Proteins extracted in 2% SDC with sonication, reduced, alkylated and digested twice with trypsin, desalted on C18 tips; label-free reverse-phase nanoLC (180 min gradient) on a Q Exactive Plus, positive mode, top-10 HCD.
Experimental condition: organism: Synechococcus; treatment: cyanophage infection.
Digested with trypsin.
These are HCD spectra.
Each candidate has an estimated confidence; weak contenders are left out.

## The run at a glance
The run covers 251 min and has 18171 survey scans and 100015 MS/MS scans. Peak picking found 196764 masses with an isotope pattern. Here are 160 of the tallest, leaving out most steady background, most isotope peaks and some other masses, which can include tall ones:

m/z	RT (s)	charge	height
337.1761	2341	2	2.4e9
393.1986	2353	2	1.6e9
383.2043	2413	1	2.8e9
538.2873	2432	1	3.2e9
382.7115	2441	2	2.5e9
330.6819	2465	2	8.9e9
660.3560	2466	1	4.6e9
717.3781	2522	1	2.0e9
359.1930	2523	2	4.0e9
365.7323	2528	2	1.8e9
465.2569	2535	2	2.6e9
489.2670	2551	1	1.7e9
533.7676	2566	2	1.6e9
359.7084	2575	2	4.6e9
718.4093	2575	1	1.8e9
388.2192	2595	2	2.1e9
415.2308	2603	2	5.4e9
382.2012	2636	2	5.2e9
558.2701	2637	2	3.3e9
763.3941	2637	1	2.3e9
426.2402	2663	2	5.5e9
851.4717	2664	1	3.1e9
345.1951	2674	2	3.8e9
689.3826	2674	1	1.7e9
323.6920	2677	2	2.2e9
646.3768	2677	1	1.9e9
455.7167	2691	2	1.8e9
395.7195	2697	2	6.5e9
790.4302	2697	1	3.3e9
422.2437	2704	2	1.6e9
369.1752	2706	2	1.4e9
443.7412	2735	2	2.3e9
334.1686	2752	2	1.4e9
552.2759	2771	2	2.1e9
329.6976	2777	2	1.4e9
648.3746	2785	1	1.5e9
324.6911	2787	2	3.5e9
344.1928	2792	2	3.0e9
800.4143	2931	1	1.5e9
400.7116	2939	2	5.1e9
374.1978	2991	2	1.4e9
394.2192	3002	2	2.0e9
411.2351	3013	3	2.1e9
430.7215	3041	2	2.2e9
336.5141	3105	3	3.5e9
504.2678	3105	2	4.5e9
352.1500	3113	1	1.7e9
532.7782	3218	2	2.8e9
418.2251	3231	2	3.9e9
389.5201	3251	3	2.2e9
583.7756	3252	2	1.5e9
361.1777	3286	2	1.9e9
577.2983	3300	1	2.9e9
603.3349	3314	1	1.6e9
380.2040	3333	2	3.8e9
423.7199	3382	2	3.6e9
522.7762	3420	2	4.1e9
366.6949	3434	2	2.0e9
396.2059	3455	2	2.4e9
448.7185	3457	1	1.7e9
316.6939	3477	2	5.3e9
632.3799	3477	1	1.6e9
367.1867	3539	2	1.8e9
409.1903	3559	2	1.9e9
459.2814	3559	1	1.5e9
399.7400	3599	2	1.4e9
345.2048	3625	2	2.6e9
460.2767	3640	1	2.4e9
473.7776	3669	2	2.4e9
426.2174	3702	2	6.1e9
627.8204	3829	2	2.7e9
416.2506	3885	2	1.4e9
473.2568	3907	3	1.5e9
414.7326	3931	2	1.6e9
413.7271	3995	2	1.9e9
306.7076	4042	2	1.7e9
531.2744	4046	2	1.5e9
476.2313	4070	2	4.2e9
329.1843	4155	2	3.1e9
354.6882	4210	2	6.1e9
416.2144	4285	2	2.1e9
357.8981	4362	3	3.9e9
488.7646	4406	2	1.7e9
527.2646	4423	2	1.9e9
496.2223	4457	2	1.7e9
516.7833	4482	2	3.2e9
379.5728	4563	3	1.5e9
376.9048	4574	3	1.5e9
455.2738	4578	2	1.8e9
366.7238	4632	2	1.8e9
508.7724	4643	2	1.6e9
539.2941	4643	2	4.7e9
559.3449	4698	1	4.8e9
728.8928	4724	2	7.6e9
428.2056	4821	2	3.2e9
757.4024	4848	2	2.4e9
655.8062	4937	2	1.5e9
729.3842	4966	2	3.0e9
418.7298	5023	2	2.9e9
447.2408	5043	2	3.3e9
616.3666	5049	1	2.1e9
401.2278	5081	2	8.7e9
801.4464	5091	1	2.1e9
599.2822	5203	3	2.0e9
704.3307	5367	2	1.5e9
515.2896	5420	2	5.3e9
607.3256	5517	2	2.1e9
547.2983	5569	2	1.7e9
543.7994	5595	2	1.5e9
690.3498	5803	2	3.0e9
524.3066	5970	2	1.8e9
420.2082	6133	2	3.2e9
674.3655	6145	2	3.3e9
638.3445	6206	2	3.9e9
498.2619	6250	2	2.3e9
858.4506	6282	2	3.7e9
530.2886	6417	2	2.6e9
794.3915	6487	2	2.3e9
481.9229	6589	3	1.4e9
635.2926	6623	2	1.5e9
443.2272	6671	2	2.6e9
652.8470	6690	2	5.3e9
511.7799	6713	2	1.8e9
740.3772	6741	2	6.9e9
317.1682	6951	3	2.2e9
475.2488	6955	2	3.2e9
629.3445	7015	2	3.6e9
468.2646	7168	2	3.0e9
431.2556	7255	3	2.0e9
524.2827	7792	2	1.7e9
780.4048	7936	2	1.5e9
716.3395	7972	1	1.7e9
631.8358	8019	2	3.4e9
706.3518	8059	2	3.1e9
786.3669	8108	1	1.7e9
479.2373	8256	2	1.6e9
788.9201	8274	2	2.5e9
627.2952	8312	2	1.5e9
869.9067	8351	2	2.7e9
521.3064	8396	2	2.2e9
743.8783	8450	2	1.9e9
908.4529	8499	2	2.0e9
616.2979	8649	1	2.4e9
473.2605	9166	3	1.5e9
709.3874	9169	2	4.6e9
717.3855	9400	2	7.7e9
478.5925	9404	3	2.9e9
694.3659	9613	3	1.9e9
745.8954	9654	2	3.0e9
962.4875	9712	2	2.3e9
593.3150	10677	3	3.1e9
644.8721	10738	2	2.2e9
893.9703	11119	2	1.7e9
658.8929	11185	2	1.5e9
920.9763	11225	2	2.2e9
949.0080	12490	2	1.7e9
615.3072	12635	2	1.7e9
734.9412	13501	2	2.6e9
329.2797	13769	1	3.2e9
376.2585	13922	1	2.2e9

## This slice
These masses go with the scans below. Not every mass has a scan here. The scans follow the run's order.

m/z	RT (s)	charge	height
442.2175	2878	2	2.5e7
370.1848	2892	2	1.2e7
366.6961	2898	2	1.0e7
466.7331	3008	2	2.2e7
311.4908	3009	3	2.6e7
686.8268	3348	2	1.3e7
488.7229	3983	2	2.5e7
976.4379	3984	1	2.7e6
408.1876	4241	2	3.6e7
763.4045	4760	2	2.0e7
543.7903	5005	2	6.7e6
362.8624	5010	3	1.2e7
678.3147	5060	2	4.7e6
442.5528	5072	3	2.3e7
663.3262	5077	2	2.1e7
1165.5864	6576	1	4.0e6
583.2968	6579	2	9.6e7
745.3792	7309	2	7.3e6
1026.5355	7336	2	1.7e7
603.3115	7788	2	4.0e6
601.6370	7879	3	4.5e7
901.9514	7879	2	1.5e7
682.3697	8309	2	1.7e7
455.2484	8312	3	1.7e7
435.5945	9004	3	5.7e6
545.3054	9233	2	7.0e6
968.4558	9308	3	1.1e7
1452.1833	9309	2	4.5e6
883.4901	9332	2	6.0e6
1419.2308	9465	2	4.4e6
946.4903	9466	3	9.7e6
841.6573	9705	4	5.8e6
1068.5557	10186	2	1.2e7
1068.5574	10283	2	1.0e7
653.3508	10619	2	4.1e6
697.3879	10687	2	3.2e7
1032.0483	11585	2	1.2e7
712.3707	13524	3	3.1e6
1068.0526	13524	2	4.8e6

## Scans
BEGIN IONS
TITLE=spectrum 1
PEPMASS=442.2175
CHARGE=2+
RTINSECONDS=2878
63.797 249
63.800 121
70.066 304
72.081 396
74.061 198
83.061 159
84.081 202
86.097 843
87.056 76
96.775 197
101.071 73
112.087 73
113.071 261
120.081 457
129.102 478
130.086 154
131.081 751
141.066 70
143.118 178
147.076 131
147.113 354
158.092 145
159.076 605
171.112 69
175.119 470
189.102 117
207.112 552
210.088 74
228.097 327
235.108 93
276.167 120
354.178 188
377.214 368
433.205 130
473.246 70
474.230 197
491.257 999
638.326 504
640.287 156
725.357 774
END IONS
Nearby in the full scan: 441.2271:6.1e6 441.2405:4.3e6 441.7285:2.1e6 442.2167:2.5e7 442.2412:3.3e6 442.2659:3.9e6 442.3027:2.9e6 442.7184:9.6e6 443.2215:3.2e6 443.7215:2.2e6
Labelled peaks: T immonium at 74.061 | N immonium at 87.056 | R-NH3 immonium at 112.087 | F immonium at 120.081 | a2 at 131.081 | b2-H2O at 141.066 | y1-NH3 at 158.092 | b2 at 159.076 | y1 at 175.119 | int SF-CO at 207.112 | b3-H2O at 228.097 | int SF at 235.108 | y2 at 276.167 | y6-H2O²⁺ at 354.178 | y3 at 377.214 | y4-H2O at 473.246 | y4-NH3 at 474.230 | y4 at 491.257 | y5 at 638.326 | y6 at 725.357
Possible peptides:
1. ASSFNTTR [99%]

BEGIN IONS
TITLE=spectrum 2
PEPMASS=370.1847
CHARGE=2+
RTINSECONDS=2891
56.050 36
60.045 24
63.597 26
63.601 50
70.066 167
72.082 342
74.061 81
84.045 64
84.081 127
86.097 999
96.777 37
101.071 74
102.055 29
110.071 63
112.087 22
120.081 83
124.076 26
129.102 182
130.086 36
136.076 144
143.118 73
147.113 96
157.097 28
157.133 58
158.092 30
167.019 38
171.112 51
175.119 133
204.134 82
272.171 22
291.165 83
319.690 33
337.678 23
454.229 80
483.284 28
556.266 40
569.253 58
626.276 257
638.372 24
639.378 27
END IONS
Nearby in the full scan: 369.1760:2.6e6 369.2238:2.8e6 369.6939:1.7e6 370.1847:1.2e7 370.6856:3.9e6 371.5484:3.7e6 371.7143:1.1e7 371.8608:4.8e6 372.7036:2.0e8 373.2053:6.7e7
Labelled peaks: S immonium at 60.045 | K-NH3 immonium at 84.081 | L/I immonium at 86.097 | y1-H2O at 129.102 | y1-NH3 at 130.086 | Y immonium at 136.076 | a2 at 143.118 | y1 at 147.113 | b2 at 171.112 | y2 at 204.134 | y3 at 291.165 | y4 at 454.229 | y5 at 569.253 | y6 at 626.276
Possible peptides:
1. LGDYSGK [99%]

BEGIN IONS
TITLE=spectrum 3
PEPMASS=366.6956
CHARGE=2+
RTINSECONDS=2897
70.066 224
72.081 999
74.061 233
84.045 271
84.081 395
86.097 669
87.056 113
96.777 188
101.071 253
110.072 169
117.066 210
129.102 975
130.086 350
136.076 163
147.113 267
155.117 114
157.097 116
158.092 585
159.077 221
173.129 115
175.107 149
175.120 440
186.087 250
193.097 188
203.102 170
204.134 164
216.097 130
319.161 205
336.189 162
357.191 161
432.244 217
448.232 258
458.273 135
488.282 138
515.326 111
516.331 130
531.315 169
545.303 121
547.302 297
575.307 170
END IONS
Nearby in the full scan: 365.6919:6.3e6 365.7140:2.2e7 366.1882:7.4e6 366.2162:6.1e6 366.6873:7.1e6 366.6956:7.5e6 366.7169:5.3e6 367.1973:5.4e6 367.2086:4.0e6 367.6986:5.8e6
Labelled peaks: V immonium at 72.081 | K-NH3 immonium at 84.081 | L/I immonium at 86.097 | a2 at 117.066 | y1-H2O at 129.102 | y1-NH3 at 130.086 | y1 at 147.113 | y4 at 432.244 | y5 at 531.315
Possible peptides:
1. SGGVGDLK [50%]

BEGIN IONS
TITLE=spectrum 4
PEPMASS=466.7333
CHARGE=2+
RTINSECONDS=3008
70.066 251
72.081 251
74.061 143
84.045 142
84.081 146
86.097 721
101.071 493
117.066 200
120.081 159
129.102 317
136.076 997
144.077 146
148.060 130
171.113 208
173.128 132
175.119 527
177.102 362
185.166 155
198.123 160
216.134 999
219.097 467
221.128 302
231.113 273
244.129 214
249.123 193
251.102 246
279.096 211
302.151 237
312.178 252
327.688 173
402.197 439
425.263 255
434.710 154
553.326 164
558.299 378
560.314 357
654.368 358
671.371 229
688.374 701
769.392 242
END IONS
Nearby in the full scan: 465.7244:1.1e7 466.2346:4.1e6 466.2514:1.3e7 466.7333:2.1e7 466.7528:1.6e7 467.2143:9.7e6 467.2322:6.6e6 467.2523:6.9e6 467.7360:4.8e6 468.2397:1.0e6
Labelled peaks: T immonium at 74.061 | Q-NH3 immonium at 84.045 | L/I immonium at 86.097 | Q immonium at 101.071 | Y immonium at 136.076 | y1 at 175.119 | a2 at 251.102 | b2 at 279.096 | y2 at 312.178 | y5²⁺ at 327.688 | y3 at 425.263 | y4 at 553.326 | y5 at 654.368 | y6 at 769.392
Possible peptides:
1. YDTQIHR [99%]

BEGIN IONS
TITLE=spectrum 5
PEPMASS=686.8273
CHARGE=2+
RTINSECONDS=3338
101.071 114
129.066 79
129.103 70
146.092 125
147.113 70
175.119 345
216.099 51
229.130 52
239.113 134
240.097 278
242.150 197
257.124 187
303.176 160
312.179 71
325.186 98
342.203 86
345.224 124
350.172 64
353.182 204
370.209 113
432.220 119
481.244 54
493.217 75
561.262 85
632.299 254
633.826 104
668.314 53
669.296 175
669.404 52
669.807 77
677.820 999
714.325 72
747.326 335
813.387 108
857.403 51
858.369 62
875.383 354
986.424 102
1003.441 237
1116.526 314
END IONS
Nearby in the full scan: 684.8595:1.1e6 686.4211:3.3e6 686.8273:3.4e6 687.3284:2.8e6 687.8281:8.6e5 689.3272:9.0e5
Labelled peaks: a1 at 101.071 | y1 at 175.119 | a2 at 229.130 | b2-H2O at 239.113 | b2-NH3 at 240.097 | int QL at 242.150 | b2 at 257.124 | y2 at 303.176 | b3-NH3 at 353.182 | b3 at 370.209 | y3 at 432.220 | b4-NH3 at 481.244 | y8-H2O²⁺ at 493.217 | y4 at 561.262 | y5 at 632.299 | p-H2O²⁺ at 677.820 | y6 at 747.326 | y7 at 875.383 | y8-NH3 at 986.424 | y8 at 1003.441 | y9 at 1116.526
Possible peptides:
1. QQLQQDAEEQR [99%]

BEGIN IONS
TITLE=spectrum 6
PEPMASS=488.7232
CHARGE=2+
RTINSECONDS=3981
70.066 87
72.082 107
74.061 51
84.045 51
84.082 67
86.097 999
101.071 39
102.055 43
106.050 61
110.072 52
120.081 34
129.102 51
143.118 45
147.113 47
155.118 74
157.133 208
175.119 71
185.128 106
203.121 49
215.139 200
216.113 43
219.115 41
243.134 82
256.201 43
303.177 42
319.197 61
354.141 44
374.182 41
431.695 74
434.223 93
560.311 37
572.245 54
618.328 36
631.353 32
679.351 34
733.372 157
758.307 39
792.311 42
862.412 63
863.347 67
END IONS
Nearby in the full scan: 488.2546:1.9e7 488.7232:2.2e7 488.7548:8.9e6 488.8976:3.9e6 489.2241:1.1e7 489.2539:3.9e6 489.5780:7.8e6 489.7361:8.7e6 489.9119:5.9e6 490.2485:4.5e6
Labelled peaks: E-H2O immonium at 84.045 | L/I immonium at 86.097 | E immonium at 102.055 | y1 at 106.050 | H immonium at 110.072 | F immonium at 120.081 | a2 at 157.133 | b2 at 185.128 | int FA at 219.115 | int ESH at 354.141 | y7 at 792.311 | y8 at 863.347
Possible peptides:
1. LAESHFADS [90%]

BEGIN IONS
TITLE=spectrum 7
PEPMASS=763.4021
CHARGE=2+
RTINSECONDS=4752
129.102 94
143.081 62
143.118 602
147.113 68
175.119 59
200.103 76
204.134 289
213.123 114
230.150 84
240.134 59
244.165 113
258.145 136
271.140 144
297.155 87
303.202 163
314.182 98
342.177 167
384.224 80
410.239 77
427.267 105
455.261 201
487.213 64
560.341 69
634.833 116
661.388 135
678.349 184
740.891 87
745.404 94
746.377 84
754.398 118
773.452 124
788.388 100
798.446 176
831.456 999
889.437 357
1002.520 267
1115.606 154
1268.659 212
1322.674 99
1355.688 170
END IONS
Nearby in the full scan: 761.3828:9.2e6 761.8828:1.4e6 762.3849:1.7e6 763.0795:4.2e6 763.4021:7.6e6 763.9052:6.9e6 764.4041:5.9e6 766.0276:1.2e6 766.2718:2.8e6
Labelled peaks: y1-H2O at 129.102 | a1 at 143.118 | y1 at 147.113 | y2 at 204.134 | a2 at 230.150 | b2-H2O at 240.134 | b2 at 258.145 | b3-H2O at 297.155 | y3 at 303.202 | b5 at 487.213 | y6 at 560.341 | y13²⁺ at 634.833 | y7 at 661.388 | y14²⁺ at 678.349 | p-H2O²⁺ at 754.398 | y8 at 798.446 | y13 at 1268.659 | b13 at 1322.674 | y14 at 1355.688
Possible peptides:
1. [+57.0215]-LSGGDQLHTGTVVGK [75%]

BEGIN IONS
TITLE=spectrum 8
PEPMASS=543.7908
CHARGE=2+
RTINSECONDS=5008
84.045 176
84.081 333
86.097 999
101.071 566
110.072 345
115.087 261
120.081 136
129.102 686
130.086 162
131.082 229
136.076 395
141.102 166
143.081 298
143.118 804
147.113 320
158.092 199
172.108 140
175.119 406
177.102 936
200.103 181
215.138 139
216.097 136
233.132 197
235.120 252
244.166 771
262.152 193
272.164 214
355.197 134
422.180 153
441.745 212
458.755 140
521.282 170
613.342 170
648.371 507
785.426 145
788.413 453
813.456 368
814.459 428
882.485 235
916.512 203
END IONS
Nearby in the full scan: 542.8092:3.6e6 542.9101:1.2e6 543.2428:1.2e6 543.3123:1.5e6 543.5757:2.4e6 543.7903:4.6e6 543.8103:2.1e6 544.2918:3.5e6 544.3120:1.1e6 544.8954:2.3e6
Labelled peaks: Q-NH3 immonium at 84.045 | K-NH3 immonium at 84.081 | L/I immonium at 86.097 | Q immonium at 101.071 | H immonium at 110.072 | F immonium at 120.081 | y1-H2O at 129.102 | y1-NH3 at 130.086 | Y immonium at 136.076 | y1 at 147.113 | a1 at 177.102 | y7²⁺ at 441.745 | y5 at 648.371 | y6 at 785.426 | y7 at 882.485
Possible peptides:
1. [+57.0215]-FPHPIYQK [85%]

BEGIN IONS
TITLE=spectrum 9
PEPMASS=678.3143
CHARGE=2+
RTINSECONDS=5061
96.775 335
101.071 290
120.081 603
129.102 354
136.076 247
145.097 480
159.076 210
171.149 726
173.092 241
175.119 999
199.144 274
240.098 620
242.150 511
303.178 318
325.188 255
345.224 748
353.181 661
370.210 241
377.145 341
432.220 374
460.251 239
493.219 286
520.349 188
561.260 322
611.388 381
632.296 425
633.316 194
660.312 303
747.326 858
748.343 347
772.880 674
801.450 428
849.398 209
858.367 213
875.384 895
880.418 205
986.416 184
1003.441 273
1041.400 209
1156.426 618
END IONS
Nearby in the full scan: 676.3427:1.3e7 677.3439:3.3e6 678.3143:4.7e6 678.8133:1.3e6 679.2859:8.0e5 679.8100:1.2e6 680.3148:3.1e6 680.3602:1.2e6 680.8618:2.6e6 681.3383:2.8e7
Relative to scan 5, the neutral mass is about 17.03 Da lighter. Shared peaks include that scan's y1, y2, y3, y4, y5, y6, y7 and y8. Shifted by that mass: that scan's b2 to 240.098, b3 to 353.181.
Labelled peaks: Q immonium at 101.071 | y1 at 175.119 | b2 at 240.098 | int QL at 242.150 | y2 at 303.178 | a3 at 325.188 | b3 at 353.181 | int QLQ at 370.210 | y3 at 432.220 | y8-H2O²⁺ at 493.219 | y4 at 561.260 | y5 at 632.296 | y6 at 747.326 | y7 at 875.384 | y8-NH3 at 986.416 | y8 at 1003.441
Possible peptides:
1. [-17.0265]-QQLQQDAEEQR [99%]

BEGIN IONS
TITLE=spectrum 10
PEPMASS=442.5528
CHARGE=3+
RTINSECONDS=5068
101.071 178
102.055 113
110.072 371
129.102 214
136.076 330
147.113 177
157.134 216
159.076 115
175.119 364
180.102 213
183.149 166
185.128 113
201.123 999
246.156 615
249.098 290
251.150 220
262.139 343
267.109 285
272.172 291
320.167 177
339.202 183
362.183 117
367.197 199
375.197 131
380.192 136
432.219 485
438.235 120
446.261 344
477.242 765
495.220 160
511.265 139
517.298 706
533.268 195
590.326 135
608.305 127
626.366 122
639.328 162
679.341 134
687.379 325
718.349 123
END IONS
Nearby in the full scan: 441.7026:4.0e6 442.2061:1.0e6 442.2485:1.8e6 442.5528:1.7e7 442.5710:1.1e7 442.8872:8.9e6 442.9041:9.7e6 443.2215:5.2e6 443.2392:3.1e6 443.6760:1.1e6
Labelled peaks: E immonium at 102.055 | H immonium at 110.072 | y1 at 175.119 | a2 at 201.123 | y2 at 246.156 | int IEH-H2O at 362.183 | y3 at 375.197 | int IEH at 380.192 | y4 at 432.219 | b4 at 495.220 | y5 at 533.268 | b5 at 608.305 | b6 at 679.341 | y7 at 718.349
Possible peptides:
1. DIEHLANTGEAR [99%]
Likely co-fragmented peptide: IM[+15.9949]IHQPLGGTSR (3+), giving y5 at 477.242 | y6 at 590.326 | b5 at 639.328 | y7 at 687.379

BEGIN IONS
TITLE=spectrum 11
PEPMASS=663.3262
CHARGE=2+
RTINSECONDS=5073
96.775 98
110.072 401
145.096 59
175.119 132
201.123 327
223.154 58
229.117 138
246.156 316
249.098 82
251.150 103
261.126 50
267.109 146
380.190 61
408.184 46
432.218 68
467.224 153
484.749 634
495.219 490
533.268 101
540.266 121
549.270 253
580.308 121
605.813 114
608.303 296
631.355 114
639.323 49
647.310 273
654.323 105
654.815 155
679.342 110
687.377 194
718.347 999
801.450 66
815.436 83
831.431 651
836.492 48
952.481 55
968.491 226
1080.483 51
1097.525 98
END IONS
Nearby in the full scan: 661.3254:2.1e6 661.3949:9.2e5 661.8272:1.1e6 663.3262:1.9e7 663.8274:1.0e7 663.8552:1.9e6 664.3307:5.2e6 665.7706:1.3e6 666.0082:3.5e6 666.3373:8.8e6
Same neutral mass as scan 10, at another charge and at about the same time. Shared peaks include scan 10's b4, b5, b6, y1, y2, y4, y5 and y7.
Labelled peaks: H immonium at 110.072 | y1 at 175.119 | a2 at 201.123 | int HL-CO at 223.154 | b2 at 229.117 | y2 at 246.156 | int EH-H2O at 249.098 | int HL at 251.150 | int EH at 267.109 | int IEH at 380.190 | y4 at 432.218 | b9-H2O²⁺ at 467.224 | y9²⁺ at 484.749 | b4 at 495.219 | y5 at 533.268 | y10-H2O²⁺ at 540.266 | y10²⁺ at 549.270 | a5 at 580.308 | y11²⁺ at 605.813 | b5 at 608.303 | y6 at 647.310 | p-H2O²⁺ at 654.323 | p-NH3²⁺ at 654.815 | b6 at 679.342 | y7 at 718.347 | y8 at 831.431 | y9 at 968.491 | y10 at 1097.525
Possible peptides:
1. DIEHLANTGEAR [99%]

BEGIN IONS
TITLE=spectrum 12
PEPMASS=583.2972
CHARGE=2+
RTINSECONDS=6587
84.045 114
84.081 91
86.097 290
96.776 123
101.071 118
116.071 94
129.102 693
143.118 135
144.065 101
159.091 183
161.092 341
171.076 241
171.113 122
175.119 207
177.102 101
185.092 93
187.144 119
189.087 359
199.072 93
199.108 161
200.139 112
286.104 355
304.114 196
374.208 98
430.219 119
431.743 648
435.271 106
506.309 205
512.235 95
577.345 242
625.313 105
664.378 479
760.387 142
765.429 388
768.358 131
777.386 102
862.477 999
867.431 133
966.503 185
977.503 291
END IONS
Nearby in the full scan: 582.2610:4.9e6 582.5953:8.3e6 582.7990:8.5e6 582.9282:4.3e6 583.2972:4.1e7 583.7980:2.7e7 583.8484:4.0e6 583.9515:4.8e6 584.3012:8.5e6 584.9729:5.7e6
Labelled peaks: L/I immonium at 86.097 | a2 at 161.092 | b2-H2O at 171.076 | int PT-CO at 171.113 | y1 at 175.119 | b2 at 189.087 | int PT at 199.108 | b3-H2O at 286.104 | b3 at 304.114 | y7-H2O²⁺ at 374.208 | y8²⁺ at 431.743 | y3 at 435.271 | y4 at 506.309 | y5 at 577.345 | y6 at 664.378 | y7 at 765.429 | y8 at 862.477 | y9 at 977.503
Possible peptides:
1. TSDPTSAAFLR [99%]

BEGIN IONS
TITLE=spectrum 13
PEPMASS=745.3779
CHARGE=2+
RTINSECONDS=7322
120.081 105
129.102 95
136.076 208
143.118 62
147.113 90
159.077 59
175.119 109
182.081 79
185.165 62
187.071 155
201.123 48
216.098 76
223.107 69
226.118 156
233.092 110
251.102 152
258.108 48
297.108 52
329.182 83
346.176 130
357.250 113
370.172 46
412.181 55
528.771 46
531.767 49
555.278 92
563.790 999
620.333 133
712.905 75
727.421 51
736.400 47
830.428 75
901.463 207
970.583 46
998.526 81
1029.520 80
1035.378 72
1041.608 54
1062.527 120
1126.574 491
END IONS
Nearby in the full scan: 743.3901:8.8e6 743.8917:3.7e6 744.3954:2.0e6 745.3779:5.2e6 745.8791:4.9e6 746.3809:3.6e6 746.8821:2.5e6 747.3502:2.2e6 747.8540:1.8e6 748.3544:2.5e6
Labelled peaks: y1-H2O at 129.102 | Y immonium at 136.076 | y1 at 147.113 | int AD-CO at 159.077 | int AD at 187.071 | int SL at 201.123 | a2 at 223.107 | int PQ at 226.118 | b2-H2O at 233.092 | b2 at 251.102 | int EQ at 258.108 | b3-H2O at 346.176 | y3 at 357.250 | int PQAD at 412.181 | y10-NH3²⁺ at 555.278 | y10²⁺ at 563.790 | y11²⁺ at 620.333 | y7 at 830.428 | y8 at 901.463 | y9 at 1029.520 | y10 at 1126.574
Possible peptides:
1. YSLPQADEQTPLK [99%]

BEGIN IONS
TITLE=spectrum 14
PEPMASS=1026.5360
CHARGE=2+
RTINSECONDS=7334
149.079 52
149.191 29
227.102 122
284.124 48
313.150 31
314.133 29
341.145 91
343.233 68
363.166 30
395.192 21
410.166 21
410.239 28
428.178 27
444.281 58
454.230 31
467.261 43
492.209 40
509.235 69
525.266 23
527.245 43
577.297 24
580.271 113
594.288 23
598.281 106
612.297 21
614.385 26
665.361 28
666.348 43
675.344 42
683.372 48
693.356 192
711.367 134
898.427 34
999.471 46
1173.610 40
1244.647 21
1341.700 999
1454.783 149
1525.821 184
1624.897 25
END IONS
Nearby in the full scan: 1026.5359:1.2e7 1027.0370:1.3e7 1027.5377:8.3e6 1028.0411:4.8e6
Labelled peaks: int PE at 227.102 | int GPE at 284.124 | a4 at 313.150 | int PES at 314.133 | b4 at 341.145 | y3 at 343.233 | b5-H2O at 410.166 | b5 at 428.178 | y4 at 444.281 | b6-H2O at 509.235 | b6 at 527.245 | b7-H2O at 580.271 | b7 at 598.281 | y6 at 614.385 | a8 at 683.372 | b8-H2O at 693.356 | b8 at 711.367 | y11 at 1173.610 | y12 at 1244.647 | y13 at 1341.700 | y14 at 1454.783 | y15 at 1525.821 | y16 at 1624.897
Possible peptides:
1. GGPESVALPASEQSQAVTPVK [99%]

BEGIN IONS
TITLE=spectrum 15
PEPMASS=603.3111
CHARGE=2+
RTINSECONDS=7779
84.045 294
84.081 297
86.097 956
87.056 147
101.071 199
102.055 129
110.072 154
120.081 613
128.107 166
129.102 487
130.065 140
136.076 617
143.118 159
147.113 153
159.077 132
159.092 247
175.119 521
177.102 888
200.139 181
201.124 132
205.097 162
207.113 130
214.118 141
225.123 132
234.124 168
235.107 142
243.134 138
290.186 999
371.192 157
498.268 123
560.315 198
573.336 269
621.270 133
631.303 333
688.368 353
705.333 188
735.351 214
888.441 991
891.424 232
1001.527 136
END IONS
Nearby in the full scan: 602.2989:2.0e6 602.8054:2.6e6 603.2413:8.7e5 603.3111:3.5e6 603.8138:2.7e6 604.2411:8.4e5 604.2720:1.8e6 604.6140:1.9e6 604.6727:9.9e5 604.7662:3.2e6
Labelled peaks: E-H2O immonium at 84.045 | L/I immonium at 86.097 | E immonium at 102.055 | F immonium at 120.081 | y1 at 175.119 | a1 at 177.102 | int SL at 201.124 | b1 at 205.097 | a2 at 290.186 | y5 at 631.303 | y8 at 888.441 | y9 at 1001.527
Possible peptides:
1. [+57.0215]-FLGSLPTEER [40%]

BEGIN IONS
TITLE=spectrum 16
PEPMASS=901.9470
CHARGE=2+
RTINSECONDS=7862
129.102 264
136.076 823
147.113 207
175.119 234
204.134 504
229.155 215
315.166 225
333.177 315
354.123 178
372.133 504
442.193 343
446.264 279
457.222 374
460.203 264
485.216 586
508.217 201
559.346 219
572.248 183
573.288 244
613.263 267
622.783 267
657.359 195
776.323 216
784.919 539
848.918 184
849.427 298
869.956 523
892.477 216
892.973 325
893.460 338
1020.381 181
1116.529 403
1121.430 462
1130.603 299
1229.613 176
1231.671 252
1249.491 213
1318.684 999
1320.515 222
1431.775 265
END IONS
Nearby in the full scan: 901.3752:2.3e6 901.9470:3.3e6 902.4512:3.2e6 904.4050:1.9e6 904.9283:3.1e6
Labelled peaks: y1-H2O at 129.102 | y1 at 147.113 | y2 at 204.134 | y3-H2O at 315.166 | y3 at 333.177 | b3-H2O at 354.123 | b3 at 372.133 | y4 at 446.264 | a4 at 457.222 | b4 at 485.216 | y5 at 559.346 | b5 at 572.248 | b13²⁺ at 622.783 | y16²⁺ at 784.919 | p-CH4SO²⁺ at 869.956 | y12 at 1130.603 | y13 at 1231.671 | y14 at 1318.684 | y15 at 1431.775
Possible peptides:
1. M[+15.9949]SHISTGGGASLELLEGK [90%]

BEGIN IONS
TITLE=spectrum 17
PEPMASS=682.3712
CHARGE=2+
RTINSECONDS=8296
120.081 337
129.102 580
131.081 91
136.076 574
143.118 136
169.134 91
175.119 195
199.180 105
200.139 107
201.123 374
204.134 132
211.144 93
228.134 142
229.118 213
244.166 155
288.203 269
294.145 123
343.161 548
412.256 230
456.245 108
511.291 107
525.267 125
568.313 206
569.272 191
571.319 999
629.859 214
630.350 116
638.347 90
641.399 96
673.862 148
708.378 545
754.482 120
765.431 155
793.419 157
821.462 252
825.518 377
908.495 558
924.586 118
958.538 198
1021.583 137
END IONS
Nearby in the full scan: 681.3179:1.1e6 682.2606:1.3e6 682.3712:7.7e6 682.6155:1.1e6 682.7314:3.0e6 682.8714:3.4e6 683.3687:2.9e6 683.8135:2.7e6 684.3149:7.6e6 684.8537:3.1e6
Labelled peaks: y1 at 175.119 | int LN-CO at 200.139 | a2 at 201.123 | int LN at 228.134 | b2 at 229.118 | y2 at 288.203 | b3 at 343.161 | b4 at 456.245 | y9²⁺ at 511.291 | b5-H2O at 525.267 | y10²⁺ at 568.313 | y5 at 571.319 | b6-H2O at 638.347 | p-NH3²⁺ at 673.862 | y6 at 708.378 | b7 at 793.419 | y7 at 821.462 | y8 at 908.495 | y9 at 1021.583
Possible peptides:
1. DLNLSLHPGELR [99%]

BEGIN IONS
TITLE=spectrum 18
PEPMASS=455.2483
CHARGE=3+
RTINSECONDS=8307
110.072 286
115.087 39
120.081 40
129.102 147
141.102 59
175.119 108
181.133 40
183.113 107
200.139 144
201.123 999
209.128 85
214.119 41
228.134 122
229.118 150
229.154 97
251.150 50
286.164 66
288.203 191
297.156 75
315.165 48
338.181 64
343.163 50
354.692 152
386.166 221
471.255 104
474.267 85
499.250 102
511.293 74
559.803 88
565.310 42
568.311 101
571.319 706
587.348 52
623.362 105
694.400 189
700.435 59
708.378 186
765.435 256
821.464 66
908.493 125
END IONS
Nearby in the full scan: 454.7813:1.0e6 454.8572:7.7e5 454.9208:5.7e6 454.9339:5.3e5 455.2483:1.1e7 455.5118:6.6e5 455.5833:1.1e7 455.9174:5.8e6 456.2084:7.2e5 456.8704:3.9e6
Same neutral mass as scan 17, at another charge and at about the same time. Recurring here: that scan's y1, y2, y5, y6, y7, y8, y9²⁺ and y10²⁺.
Labelled peaks: H immonium at 110.072 | y1 at 175.119 | int LN-CO at 200.139 | a2 at 201.123 | y3²⁺ at 209.128 | int LN at 228.134 | b2 at 229.118 | int LH at 251.150 | y5²⁺ at 286.164 | y2 at 288.203 | a3 at 315.165 | int SLH at 338.181 | b3 at 343.163 | y6²⁺ at 354.692 | y4 at 474.267 | y9²⁺ at 511.293 | y10-NH3²⁺ at 559.803 | y10²⁺ at 568.311 | y5 at 571.319 | y6 at 708.378 | y7 at 821.464 | y8 at 908.493
Possible peptides:
1. DLNLSLHPGELR [99%]

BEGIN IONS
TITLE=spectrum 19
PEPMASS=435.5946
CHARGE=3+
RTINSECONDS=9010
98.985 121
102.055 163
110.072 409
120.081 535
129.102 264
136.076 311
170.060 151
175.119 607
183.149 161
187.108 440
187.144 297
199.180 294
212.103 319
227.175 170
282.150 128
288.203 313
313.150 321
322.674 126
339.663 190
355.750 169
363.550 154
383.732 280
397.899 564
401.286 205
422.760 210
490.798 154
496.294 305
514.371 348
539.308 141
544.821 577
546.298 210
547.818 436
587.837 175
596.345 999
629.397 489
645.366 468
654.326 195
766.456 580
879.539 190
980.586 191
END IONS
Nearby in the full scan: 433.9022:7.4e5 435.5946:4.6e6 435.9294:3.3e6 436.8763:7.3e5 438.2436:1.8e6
Labelled peaks: H immonium at 110.072 | y1 at 175.119 | a2 at 183.149 | int LI-CO at 199.180 | int PN at 212.103 | int LI at 227.175 | y2 at 288.203 | int PNT at 313.150 | y6²⁺ at 383.732 | y10³⁺ at 397.899 | y3 at 401.286 | y8²⁺ at 490.798 | y4 at 514.371 | y9²⁺ at 547.818 | y10-NH3²⁺ at 587.837 | y10²⁺ at 596.345 | y5 at 629.397 | y6 at 766.456 | y7 at 879.539 | y8 at 980.586
Possible peptides:
1. IPNTLHDLILR [99%]

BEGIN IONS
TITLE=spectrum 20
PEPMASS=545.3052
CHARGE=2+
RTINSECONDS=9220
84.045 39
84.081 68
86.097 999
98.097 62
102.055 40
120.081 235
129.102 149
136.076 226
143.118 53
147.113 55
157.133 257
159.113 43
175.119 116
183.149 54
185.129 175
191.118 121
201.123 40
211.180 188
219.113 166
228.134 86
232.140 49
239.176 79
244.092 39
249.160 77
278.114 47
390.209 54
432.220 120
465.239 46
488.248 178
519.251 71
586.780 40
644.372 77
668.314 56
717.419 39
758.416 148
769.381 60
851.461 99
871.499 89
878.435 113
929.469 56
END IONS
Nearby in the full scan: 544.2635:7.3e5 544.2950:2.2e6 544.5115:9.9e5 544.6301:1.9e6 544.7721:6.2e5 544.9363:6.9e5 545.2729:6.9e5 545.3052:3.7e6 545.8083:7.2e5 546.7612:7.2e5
Labelled peaks: E-H2O immonium at 84.045 | L/I immonium at 86.097 | E immonium at 102.055 | F immonium at 120.081 | int AL-CO at 157.133 | y1 at 175.119 | int AL at 185.129 | a2 at 191.118 | b2 at 219.113 | int LN at 228.134 | y2 at 232.140 | y4 at 432.220 | y6 at 644.372 | y7 at 758.416 | y8 at 871.499
Possible peptides:
1. FALNVLAEGR [99%]

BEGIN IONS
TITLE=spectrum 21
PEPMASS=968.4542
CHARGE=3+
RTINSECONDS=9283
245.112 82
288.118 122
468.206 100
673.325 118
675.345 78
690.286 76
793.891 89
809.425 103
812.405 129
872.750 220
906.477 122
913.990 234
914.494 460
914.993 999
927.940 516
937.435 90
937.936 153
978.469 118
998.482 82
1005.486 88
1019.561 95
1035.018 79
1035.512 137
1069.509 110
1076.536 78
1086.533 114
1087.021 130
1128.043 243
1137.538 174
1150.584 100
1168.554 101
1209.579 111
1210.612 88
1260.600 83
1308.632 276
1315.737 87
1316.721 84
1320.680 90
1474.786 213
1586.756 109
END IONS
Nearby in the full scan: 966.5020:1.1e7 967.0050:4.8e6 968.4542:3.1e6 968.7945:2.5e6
Labelled peaks: b3 at 288.118 | b5-H2O at 468.206 | y6 at 675.345 | y7 at 812.405 | y24³⁺ at 872.750 | y17²⁺ at 927.940 | y18²⁺ at 978.469 | y8 at 998.482 | y19²⁺ at 1035.018 | y19²⁺ M+1 at 1035.512 | y9 at 1069.509 | y21²⁺ at 1128.043 | y22²⁺ at 1209.579 | y24²⁺ at 1308.632
Possible peptides:
1. [+42.0106]-SASPTYGELTNQGASTNIAWHQASVDR [90%]

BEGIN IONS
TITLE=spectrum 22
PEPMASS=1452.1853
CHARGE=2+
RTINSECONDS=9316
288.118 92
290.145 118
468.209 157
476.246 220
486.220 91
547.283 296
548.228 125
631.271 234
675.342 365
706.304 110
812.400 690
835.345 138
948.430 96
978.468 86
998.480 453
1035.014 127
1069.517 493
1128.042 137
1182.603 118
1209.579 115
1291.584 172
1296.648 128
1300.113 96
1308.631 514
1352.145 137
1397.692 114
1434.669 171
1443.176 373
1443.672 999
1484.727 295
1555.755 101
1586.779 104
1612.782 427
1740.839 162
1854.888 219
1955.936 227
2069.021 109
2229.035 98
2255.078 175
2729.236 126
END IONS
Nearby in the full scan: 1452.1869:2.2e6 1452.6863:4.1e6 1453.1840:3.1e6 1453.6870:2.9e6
The same neutral mass as scan 21, in a different charge state. The peaks in common include scan 21's y7, y8, y9, y18²⁺, y19²⁺, y21²⁺, y22²⁺ and y24²⁺.
Labelled peaks: b3 at 288.118 | y2 at 290.145 | b5-H2O at 468.209 | y4 at 476.246 | b5 at 486.220 | y5 at 547.283 | b6-H2O at 631.271 | y6 at 675.342 | b7 at 706.304 | y7 at 812.400 | b8 at 835.345 | b9 at 948.430 | y18²⁺ at 978.468 | y8 at 998.480 | y19²⁺ at 1035.014 | y9 at 1069.517 | y21²⁺ at 1128.042 | y10 at 1182.603 | y22²⁺ at 1209.579 | b12 at 1291.584 | y11 at 1296.648 | y24-NH3²⁺ at 1300.113 | y24²⁺ at 1308.631 | y25²⁺ at 1352.145 | y12 at 1397.692 | p-H2O²⁺ at 1443.176 | p-NH3²⁺ at 1443.672 | y13 at 1484.727 | y14 at 1555.755 | y15 at 1612.782 | y16 at 1740.839 | y17 at 1854.888 | y18 at 1955.936 | y19 at 2069.021 | b21 at 2229.035 | y21 at 2255.078 | b26 at 2729.236
Possible peptides:
1. [+42.0106]-SASPTYGELTNQGASTNIAWHQASVDR [99%]

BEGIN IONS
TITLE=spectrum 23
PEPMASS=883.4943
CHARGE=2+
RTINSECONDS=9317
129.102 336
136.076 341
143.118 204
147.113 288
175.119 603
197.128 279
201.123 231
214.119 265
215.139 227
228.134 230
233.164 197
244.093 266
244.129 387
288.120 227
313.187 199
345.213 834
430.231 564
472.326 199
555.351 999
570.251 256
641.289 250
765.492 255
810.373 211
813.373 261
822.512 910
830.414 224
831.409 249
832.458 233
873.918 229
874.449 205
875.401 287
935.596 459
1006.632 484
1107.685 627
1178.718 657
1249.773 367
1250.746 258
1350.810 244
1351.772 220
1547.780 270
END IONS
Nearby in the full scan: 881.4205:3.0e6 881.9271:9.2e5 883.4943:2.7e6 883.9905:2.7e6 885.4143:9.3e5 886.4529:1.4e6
Labelled peaks: y1-H2O at 129.102 | y1 at 147.113 | int DQ at 244.093 | int TAA at 244.129 | b3 at 288.120 | y3 at 345.213 | y5 at 555.351 | b6-H2O at 570.251 | b7-H2O at 641.289 | y7 at 765.492 | b9-H2O at 813.373 | y8 at 822.512 | y9 at 935.596 | y10 at 1006.632 | y11 at 1107.685 | y12 at 1178.718 | y14 at 1350.810
Possible peptides:
1. TADQTAATAIGPIPLPTK [90%]

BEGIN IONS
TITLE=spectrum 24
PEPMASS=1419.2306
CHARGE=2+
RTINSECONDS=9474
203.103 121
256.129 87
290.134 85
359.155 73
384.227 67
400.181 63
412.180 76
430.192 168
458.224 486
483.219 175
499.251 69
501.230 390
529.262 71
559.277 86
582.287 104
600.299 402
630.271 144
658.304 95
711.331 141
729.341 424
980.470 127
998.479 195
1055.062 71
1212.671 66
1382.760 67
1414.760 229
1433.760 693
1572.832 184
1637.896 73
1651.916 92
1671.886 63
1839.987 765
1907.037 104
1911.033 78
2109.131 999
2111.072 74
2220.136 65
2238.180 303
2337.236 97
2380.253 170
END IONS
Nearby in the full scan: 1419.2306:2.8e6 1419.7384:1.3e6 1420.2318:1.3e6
Labelled peaks: y2 at 203.103 | int SAP at 256.129 | y3 at 290.134 | b4 at 359.155 | b5-H2O at 412.180 | b5 at 430.192 | y5 at 458.224 | b6-H2O at 483.219 | b6 at 501.230 | y6 at 559.277 | b7-H2O at 582.287 | b7 at 600.299 | b8-H2O at 711.331 | b8 at 729.341 | b11-H2O at 980.470 | b11 at 998.479 | y22²⁺ at 1055.062 | y14 at 1414.760 | y16 at 1572.832 | y17 at 1671.886 | y19 at 1839.987 | y20 at 1911.033 | y22 at 2109.131 | y23-H2O at 2220.136 | y23 at 2238.180 | y24 at 2337.236 | b25 at 2380.253
Possible peptides:
1. TDAAAAVEPTAPAVSAPVKPTVSFTPASPS [90%]

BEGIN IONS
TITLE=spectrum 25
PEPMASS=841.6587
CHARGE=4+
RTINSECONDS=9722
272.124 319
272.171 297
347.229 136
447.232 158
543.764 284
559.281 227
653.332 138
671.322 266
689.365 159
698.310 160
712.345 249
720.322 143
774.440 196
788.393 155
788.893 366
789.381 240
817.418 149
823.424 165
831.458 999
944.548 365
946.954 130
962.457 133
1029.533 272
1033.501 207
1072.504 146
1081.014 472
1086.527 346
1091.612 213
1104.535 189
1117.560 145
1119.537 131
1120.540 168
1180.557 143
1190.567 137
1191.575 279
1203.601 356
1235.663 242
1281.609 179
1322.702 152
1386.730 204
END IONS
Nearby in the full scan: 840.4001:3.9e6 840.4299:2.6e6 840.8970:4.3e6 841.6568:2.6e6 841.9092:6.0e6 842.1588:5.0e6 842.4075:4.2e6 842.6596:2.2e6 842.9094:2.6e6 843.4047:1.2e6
Labelled peaks: none
Possible peptides: unidentified

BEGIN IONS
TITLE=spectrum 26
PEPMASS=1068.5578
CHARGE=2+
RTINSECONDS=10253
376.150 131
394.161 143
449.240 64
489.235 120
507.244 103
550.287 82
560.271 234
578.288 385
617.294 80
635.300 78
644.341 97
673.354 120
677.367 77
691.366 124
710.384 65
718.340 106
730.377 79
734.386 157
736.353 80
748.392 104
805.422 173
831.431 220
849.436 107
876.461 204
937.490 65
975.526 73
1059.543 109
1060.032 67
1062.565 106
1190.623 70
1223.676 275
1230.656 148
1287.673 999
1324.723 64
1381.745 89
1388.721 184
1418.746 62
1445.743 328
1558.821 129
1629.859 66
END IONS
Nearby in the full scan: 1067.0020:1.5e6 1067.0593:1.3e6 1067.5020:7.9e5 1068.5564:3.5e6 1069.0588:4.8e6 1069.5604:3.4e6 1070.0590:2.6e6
Labelled peaks: none
Possible peptides: no reliable match

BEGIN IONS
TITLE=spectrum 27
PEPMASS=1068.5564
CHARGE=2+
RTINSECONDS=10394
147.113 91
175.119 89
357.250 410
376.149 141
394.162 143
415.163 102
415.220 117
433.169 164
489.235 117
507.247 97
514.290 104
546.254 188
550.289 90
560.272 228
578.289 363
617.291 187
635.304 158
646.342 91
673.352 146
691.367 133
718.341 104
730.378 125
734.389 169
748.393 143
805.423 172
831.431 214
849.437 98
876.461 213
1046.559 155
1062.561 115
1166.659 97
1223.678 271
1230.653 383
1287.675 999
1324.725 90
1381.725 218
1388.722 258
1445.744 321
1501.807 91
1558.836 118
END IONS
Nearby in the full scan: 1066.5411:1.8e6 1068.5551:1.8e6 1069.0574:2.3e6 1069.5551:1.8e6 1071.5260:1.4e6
Labelled peaks: none
Possible peptides: no confident match

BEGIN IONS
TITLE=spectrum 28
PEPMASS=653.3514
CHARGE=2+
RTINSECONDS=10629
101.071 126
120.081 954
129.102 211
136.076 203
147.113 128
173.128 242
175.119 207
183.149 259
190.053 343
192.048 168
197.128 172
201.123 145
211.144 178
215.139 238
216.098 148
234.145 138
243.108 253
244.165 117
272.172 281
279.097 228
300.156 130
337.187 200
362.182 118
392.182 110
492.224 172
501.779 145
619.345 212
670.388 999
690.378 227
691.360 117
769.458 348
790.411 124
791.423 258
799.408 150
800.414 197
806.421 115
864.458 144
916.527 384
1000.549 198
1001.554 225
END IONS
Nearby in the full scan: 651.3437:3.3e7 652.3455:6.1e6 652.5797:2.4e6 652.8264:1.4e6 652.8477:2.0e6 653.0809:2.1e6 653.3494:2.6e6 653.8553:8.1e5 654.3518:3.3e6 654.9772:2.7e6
Labelled peaks: a2 at 101.071 | F immonium at 120.081 | y1 at 175.119 | b3 at 243.108 | y6 at 670.388 | y7 at 769.458 | y8 at 916.527
Possible peptides:
1. AGNFFVPLVGER [90%]

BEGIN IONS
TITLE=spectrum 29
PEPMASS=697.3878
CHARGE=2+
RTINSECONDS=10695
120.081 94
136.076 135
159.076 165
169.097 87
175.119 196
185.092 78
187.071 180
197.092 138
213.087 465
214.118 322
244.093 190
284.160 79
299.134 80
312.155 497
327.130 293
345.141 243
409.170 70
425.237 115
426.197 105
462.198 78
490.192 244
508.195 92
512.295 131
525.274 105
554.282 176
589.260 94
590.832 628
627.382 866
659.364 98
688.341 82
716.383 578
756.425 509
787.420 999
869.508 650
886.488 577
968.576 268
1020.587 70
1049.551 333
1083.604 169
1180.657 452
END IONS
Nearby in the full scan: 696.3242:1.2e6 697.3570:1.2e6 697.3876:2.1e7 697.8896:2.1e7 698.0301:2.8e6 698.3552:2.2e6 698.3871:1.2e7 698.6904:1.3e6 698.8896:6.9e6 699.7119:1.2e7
Labelled peaks: y1 at 175.119 | int PD-CO at 185.092 | b2-NH3 at 197.092 | int PD at 213.087 | b2 at 214.118 | int PDV at 312.155 | int NPD at 327.130 | b4-NH3 at 409.170 | int PDVL at 425.237 | b4 at 426.197 | int PDVLE at 554.282 | y10²⁺ at 590.832 | y5 at 627.382 | y6 at 756.425 | y7 at 869.508 | y8 at 968.576 | y9 at 1083.604 | y10 at 1180.657
Possible peptides:
1. VNPDVLEPLLER [99%]

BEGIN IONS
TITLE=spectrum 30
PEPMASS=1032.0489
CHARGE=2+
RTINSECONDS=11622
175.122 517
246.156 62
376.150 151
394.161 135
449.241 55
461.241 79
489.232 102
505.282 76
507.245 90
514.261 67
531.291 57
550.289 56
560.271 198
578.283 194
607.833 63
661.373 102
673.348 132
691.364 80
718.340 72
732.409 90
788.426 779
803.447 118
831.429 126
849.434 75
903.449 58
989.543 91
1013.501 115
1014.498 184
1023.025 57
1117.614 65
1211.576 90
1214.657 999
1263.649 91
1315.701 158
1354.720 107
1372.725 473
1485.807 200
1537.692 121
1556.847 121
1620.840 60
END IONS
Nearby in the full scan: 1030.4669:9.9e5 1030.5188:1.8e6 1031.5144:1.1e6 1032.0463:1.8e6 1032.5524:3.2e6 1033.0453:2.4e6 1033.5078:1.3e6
Labelled peaks: b3-H2O at 376.150 | b3 at 394.161 | int TYLA at 449.241 | b4-H2O at 489.232 | y4 at 505.282 | b4 at 507.245 | a5 at 550.289 | b5-H2O at 560.271 | b5 at 578.283 | y13²⁺ at 607.833 | y6 at 661.373 | b6-H2O at 673.348 | b6 at 691.364 | y7 at 732.409 | y8 at 803.447 | b8-H2O at 831.429 | b8 at 849.434 | y10 at 989.543 | y12 at 1117.614 | y13 at 1214.657 | y14 at 1315.701 | y15-H2O at 1354.720 | y15 at 1372.725 | y16 at 1485.807 | y17 at 1556.847
Possible peptides:
1. ETYLALGTPGASVAAGVNLMK [99%]

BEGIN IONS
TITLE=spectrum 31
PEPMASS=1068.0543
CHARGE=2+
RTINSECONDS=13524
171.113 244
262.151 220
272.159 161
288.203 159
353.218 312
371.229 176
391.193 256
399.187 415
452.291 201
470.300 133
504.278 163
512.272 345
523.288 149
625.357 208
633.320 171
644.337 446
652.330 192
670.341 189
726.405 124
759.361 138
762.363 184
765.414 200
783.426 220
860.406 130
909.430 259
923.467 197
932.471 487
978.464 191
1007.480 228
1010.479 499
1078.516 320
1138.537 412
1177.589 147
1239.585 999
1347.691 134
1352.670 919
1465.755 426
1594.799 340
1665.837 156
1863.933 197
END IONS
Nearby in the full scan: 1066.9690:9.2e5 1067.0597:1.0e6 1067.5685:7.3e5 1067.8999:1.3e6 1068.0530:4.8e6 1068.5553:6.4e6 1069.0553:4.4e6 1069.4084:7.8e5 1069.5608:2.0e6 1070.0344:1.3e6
Labelled peaks: b2 at 171.113 | y2 at 262.151 | b3 at 272.159 | y3 at 391.193 | int PTAE at 399.187 | y4 at 504.278 | int PTAEI at 512.272 | b6-H2O at 523.288 | int PTAEIL at 625.357 | y5 at 633.320 | b7-H2O at 652.330 | b7 at 670.341 | y6 at 762.363 | b8-H2O at 765.414 | b8 at 783.426 | y7 at 909.430 | y16-H2O²⁺ at 923.467 | y16²⁺ at 932.471 | y8 at 1010.479 | y9 at 1138.537 | y10 at 1239.585 | y11 at 1352.670 | y12 at 1465.755 | y13 at 1594.799 | y14 at 1665.837 | y16 at 1863.933
Possible peptides:
1. GLTPTAEILTQTFEEIESR [90%]

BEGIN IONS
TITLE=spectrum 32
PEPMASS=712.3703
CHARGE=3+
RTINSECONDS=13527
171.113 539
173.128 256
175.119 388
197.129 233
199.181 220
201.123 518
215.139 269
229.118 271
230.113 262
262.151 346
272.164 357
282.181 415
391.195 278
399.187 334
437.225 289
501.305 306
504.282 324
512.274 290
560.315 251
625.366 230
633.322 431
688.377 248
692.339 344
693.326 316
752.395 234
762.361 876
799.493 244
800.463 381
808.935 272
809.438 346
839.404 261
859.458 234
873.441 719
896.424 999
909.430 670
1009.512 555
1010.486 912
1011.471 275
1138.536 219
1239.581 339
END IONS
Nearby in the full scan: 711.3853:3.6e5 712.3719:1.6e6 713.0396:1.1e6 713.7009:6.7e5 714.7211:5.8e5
Same neutral mass as scan 31, in a different charge state and at about the same time. Shared peaks include that scan's y3, y4, y5, y6, y7, y8, y9 and y10.
Labelled peaks: b2 at 171.113 | y1 at 175.119 | y2 at 262.151 | b3 at 272.164 | y3 at 391.195 | int PTAE at 399.187 | y4 at 504.282 | int PTAEI at 512.274 | y5 at 633.322 | y6 at 762.361 | y7 at 909.430 | y8 at 1010.486 | y9 at 1138.536 | y10 at 1239.581
Possible peptides:
1. GLTPTAEILTQTFEEIESR [99%]

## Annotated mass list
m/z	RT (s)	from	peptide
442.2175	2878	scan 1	ASSFNTTR
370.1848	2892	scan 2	LGDYSGK
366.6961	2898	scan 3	SGGVGDLK (uncertain)
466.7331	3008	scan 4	YDTQIHR
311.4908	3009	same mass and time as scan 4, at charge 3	YDTQIHR
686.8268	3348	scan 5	QQLQQDAEEQR
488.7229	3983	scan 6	LAESHFADS
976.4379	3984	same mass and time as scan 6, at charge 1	LAESHFADS
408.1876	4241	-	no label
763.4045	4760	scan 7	[+57.0215]-LSGGDQLHTGTVVGK (uncertain)
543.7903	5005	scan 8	[+57.0215]-FPHPIYQK
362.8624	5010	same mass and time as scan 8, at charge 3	[+57.0215]-FPHPIYQK
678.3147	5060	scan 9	[-17.0265]-QQLQQDAEEQR
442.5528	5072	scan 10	DIEHLANTGEAR
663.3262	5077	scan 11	DIEHLANTGEAR
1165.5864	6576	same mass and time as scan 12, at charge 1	TSDPTSAAFLR
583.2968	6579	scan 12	TSDPTSAAFLR
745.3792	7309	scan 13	YSLPQADEQTPLK
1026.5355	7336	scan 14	GGPESVALPASEQSQAVTPVK
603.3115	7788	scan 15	[+57.0215]-FLGSLPTEER (only a guess)
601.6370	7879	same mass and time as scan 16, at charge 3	M[+15.9949]SHISTGGGASLELLEGK
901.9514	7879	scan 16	M[+15.9949]SHISTGGGASLELLEGK
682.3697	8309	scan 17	DLNLSLHPGELR
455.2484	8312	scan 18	DLNLSLHPGELR
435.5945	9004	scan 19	IPNTLHDLILR
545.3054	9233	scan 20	FALNVLAEGR
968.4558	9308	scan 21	[+42.0106]-SASPTYGELTNQGASTNIAWHQASVDR
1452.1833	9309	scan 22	[+42.0106]-SASPTYGELTNQGASTNIAWHQASVDR
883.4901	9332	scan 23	TADQTAATAIGPIPLPTK
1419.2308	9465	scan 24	TDAAAAVEPTAPAVSAPVKPTVSFTPASPS
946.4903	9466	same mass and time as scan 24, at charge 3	TDAAAAVEPTAPAVSAPVKPTVSFTPASPS
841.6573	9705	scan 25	no label
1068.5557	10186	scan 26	no label
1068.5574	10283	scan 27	no label
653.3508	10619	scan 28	AGNFFVPLVGER
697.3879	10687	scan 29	VNPDVLEPLLER
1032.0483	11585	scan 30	ETYLALGTPGASVAAGVNLMK
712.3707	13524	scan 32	GLTPTAEILTQTFEEIESR
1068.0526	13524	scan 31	GLTPTAEILTQTFEEIESR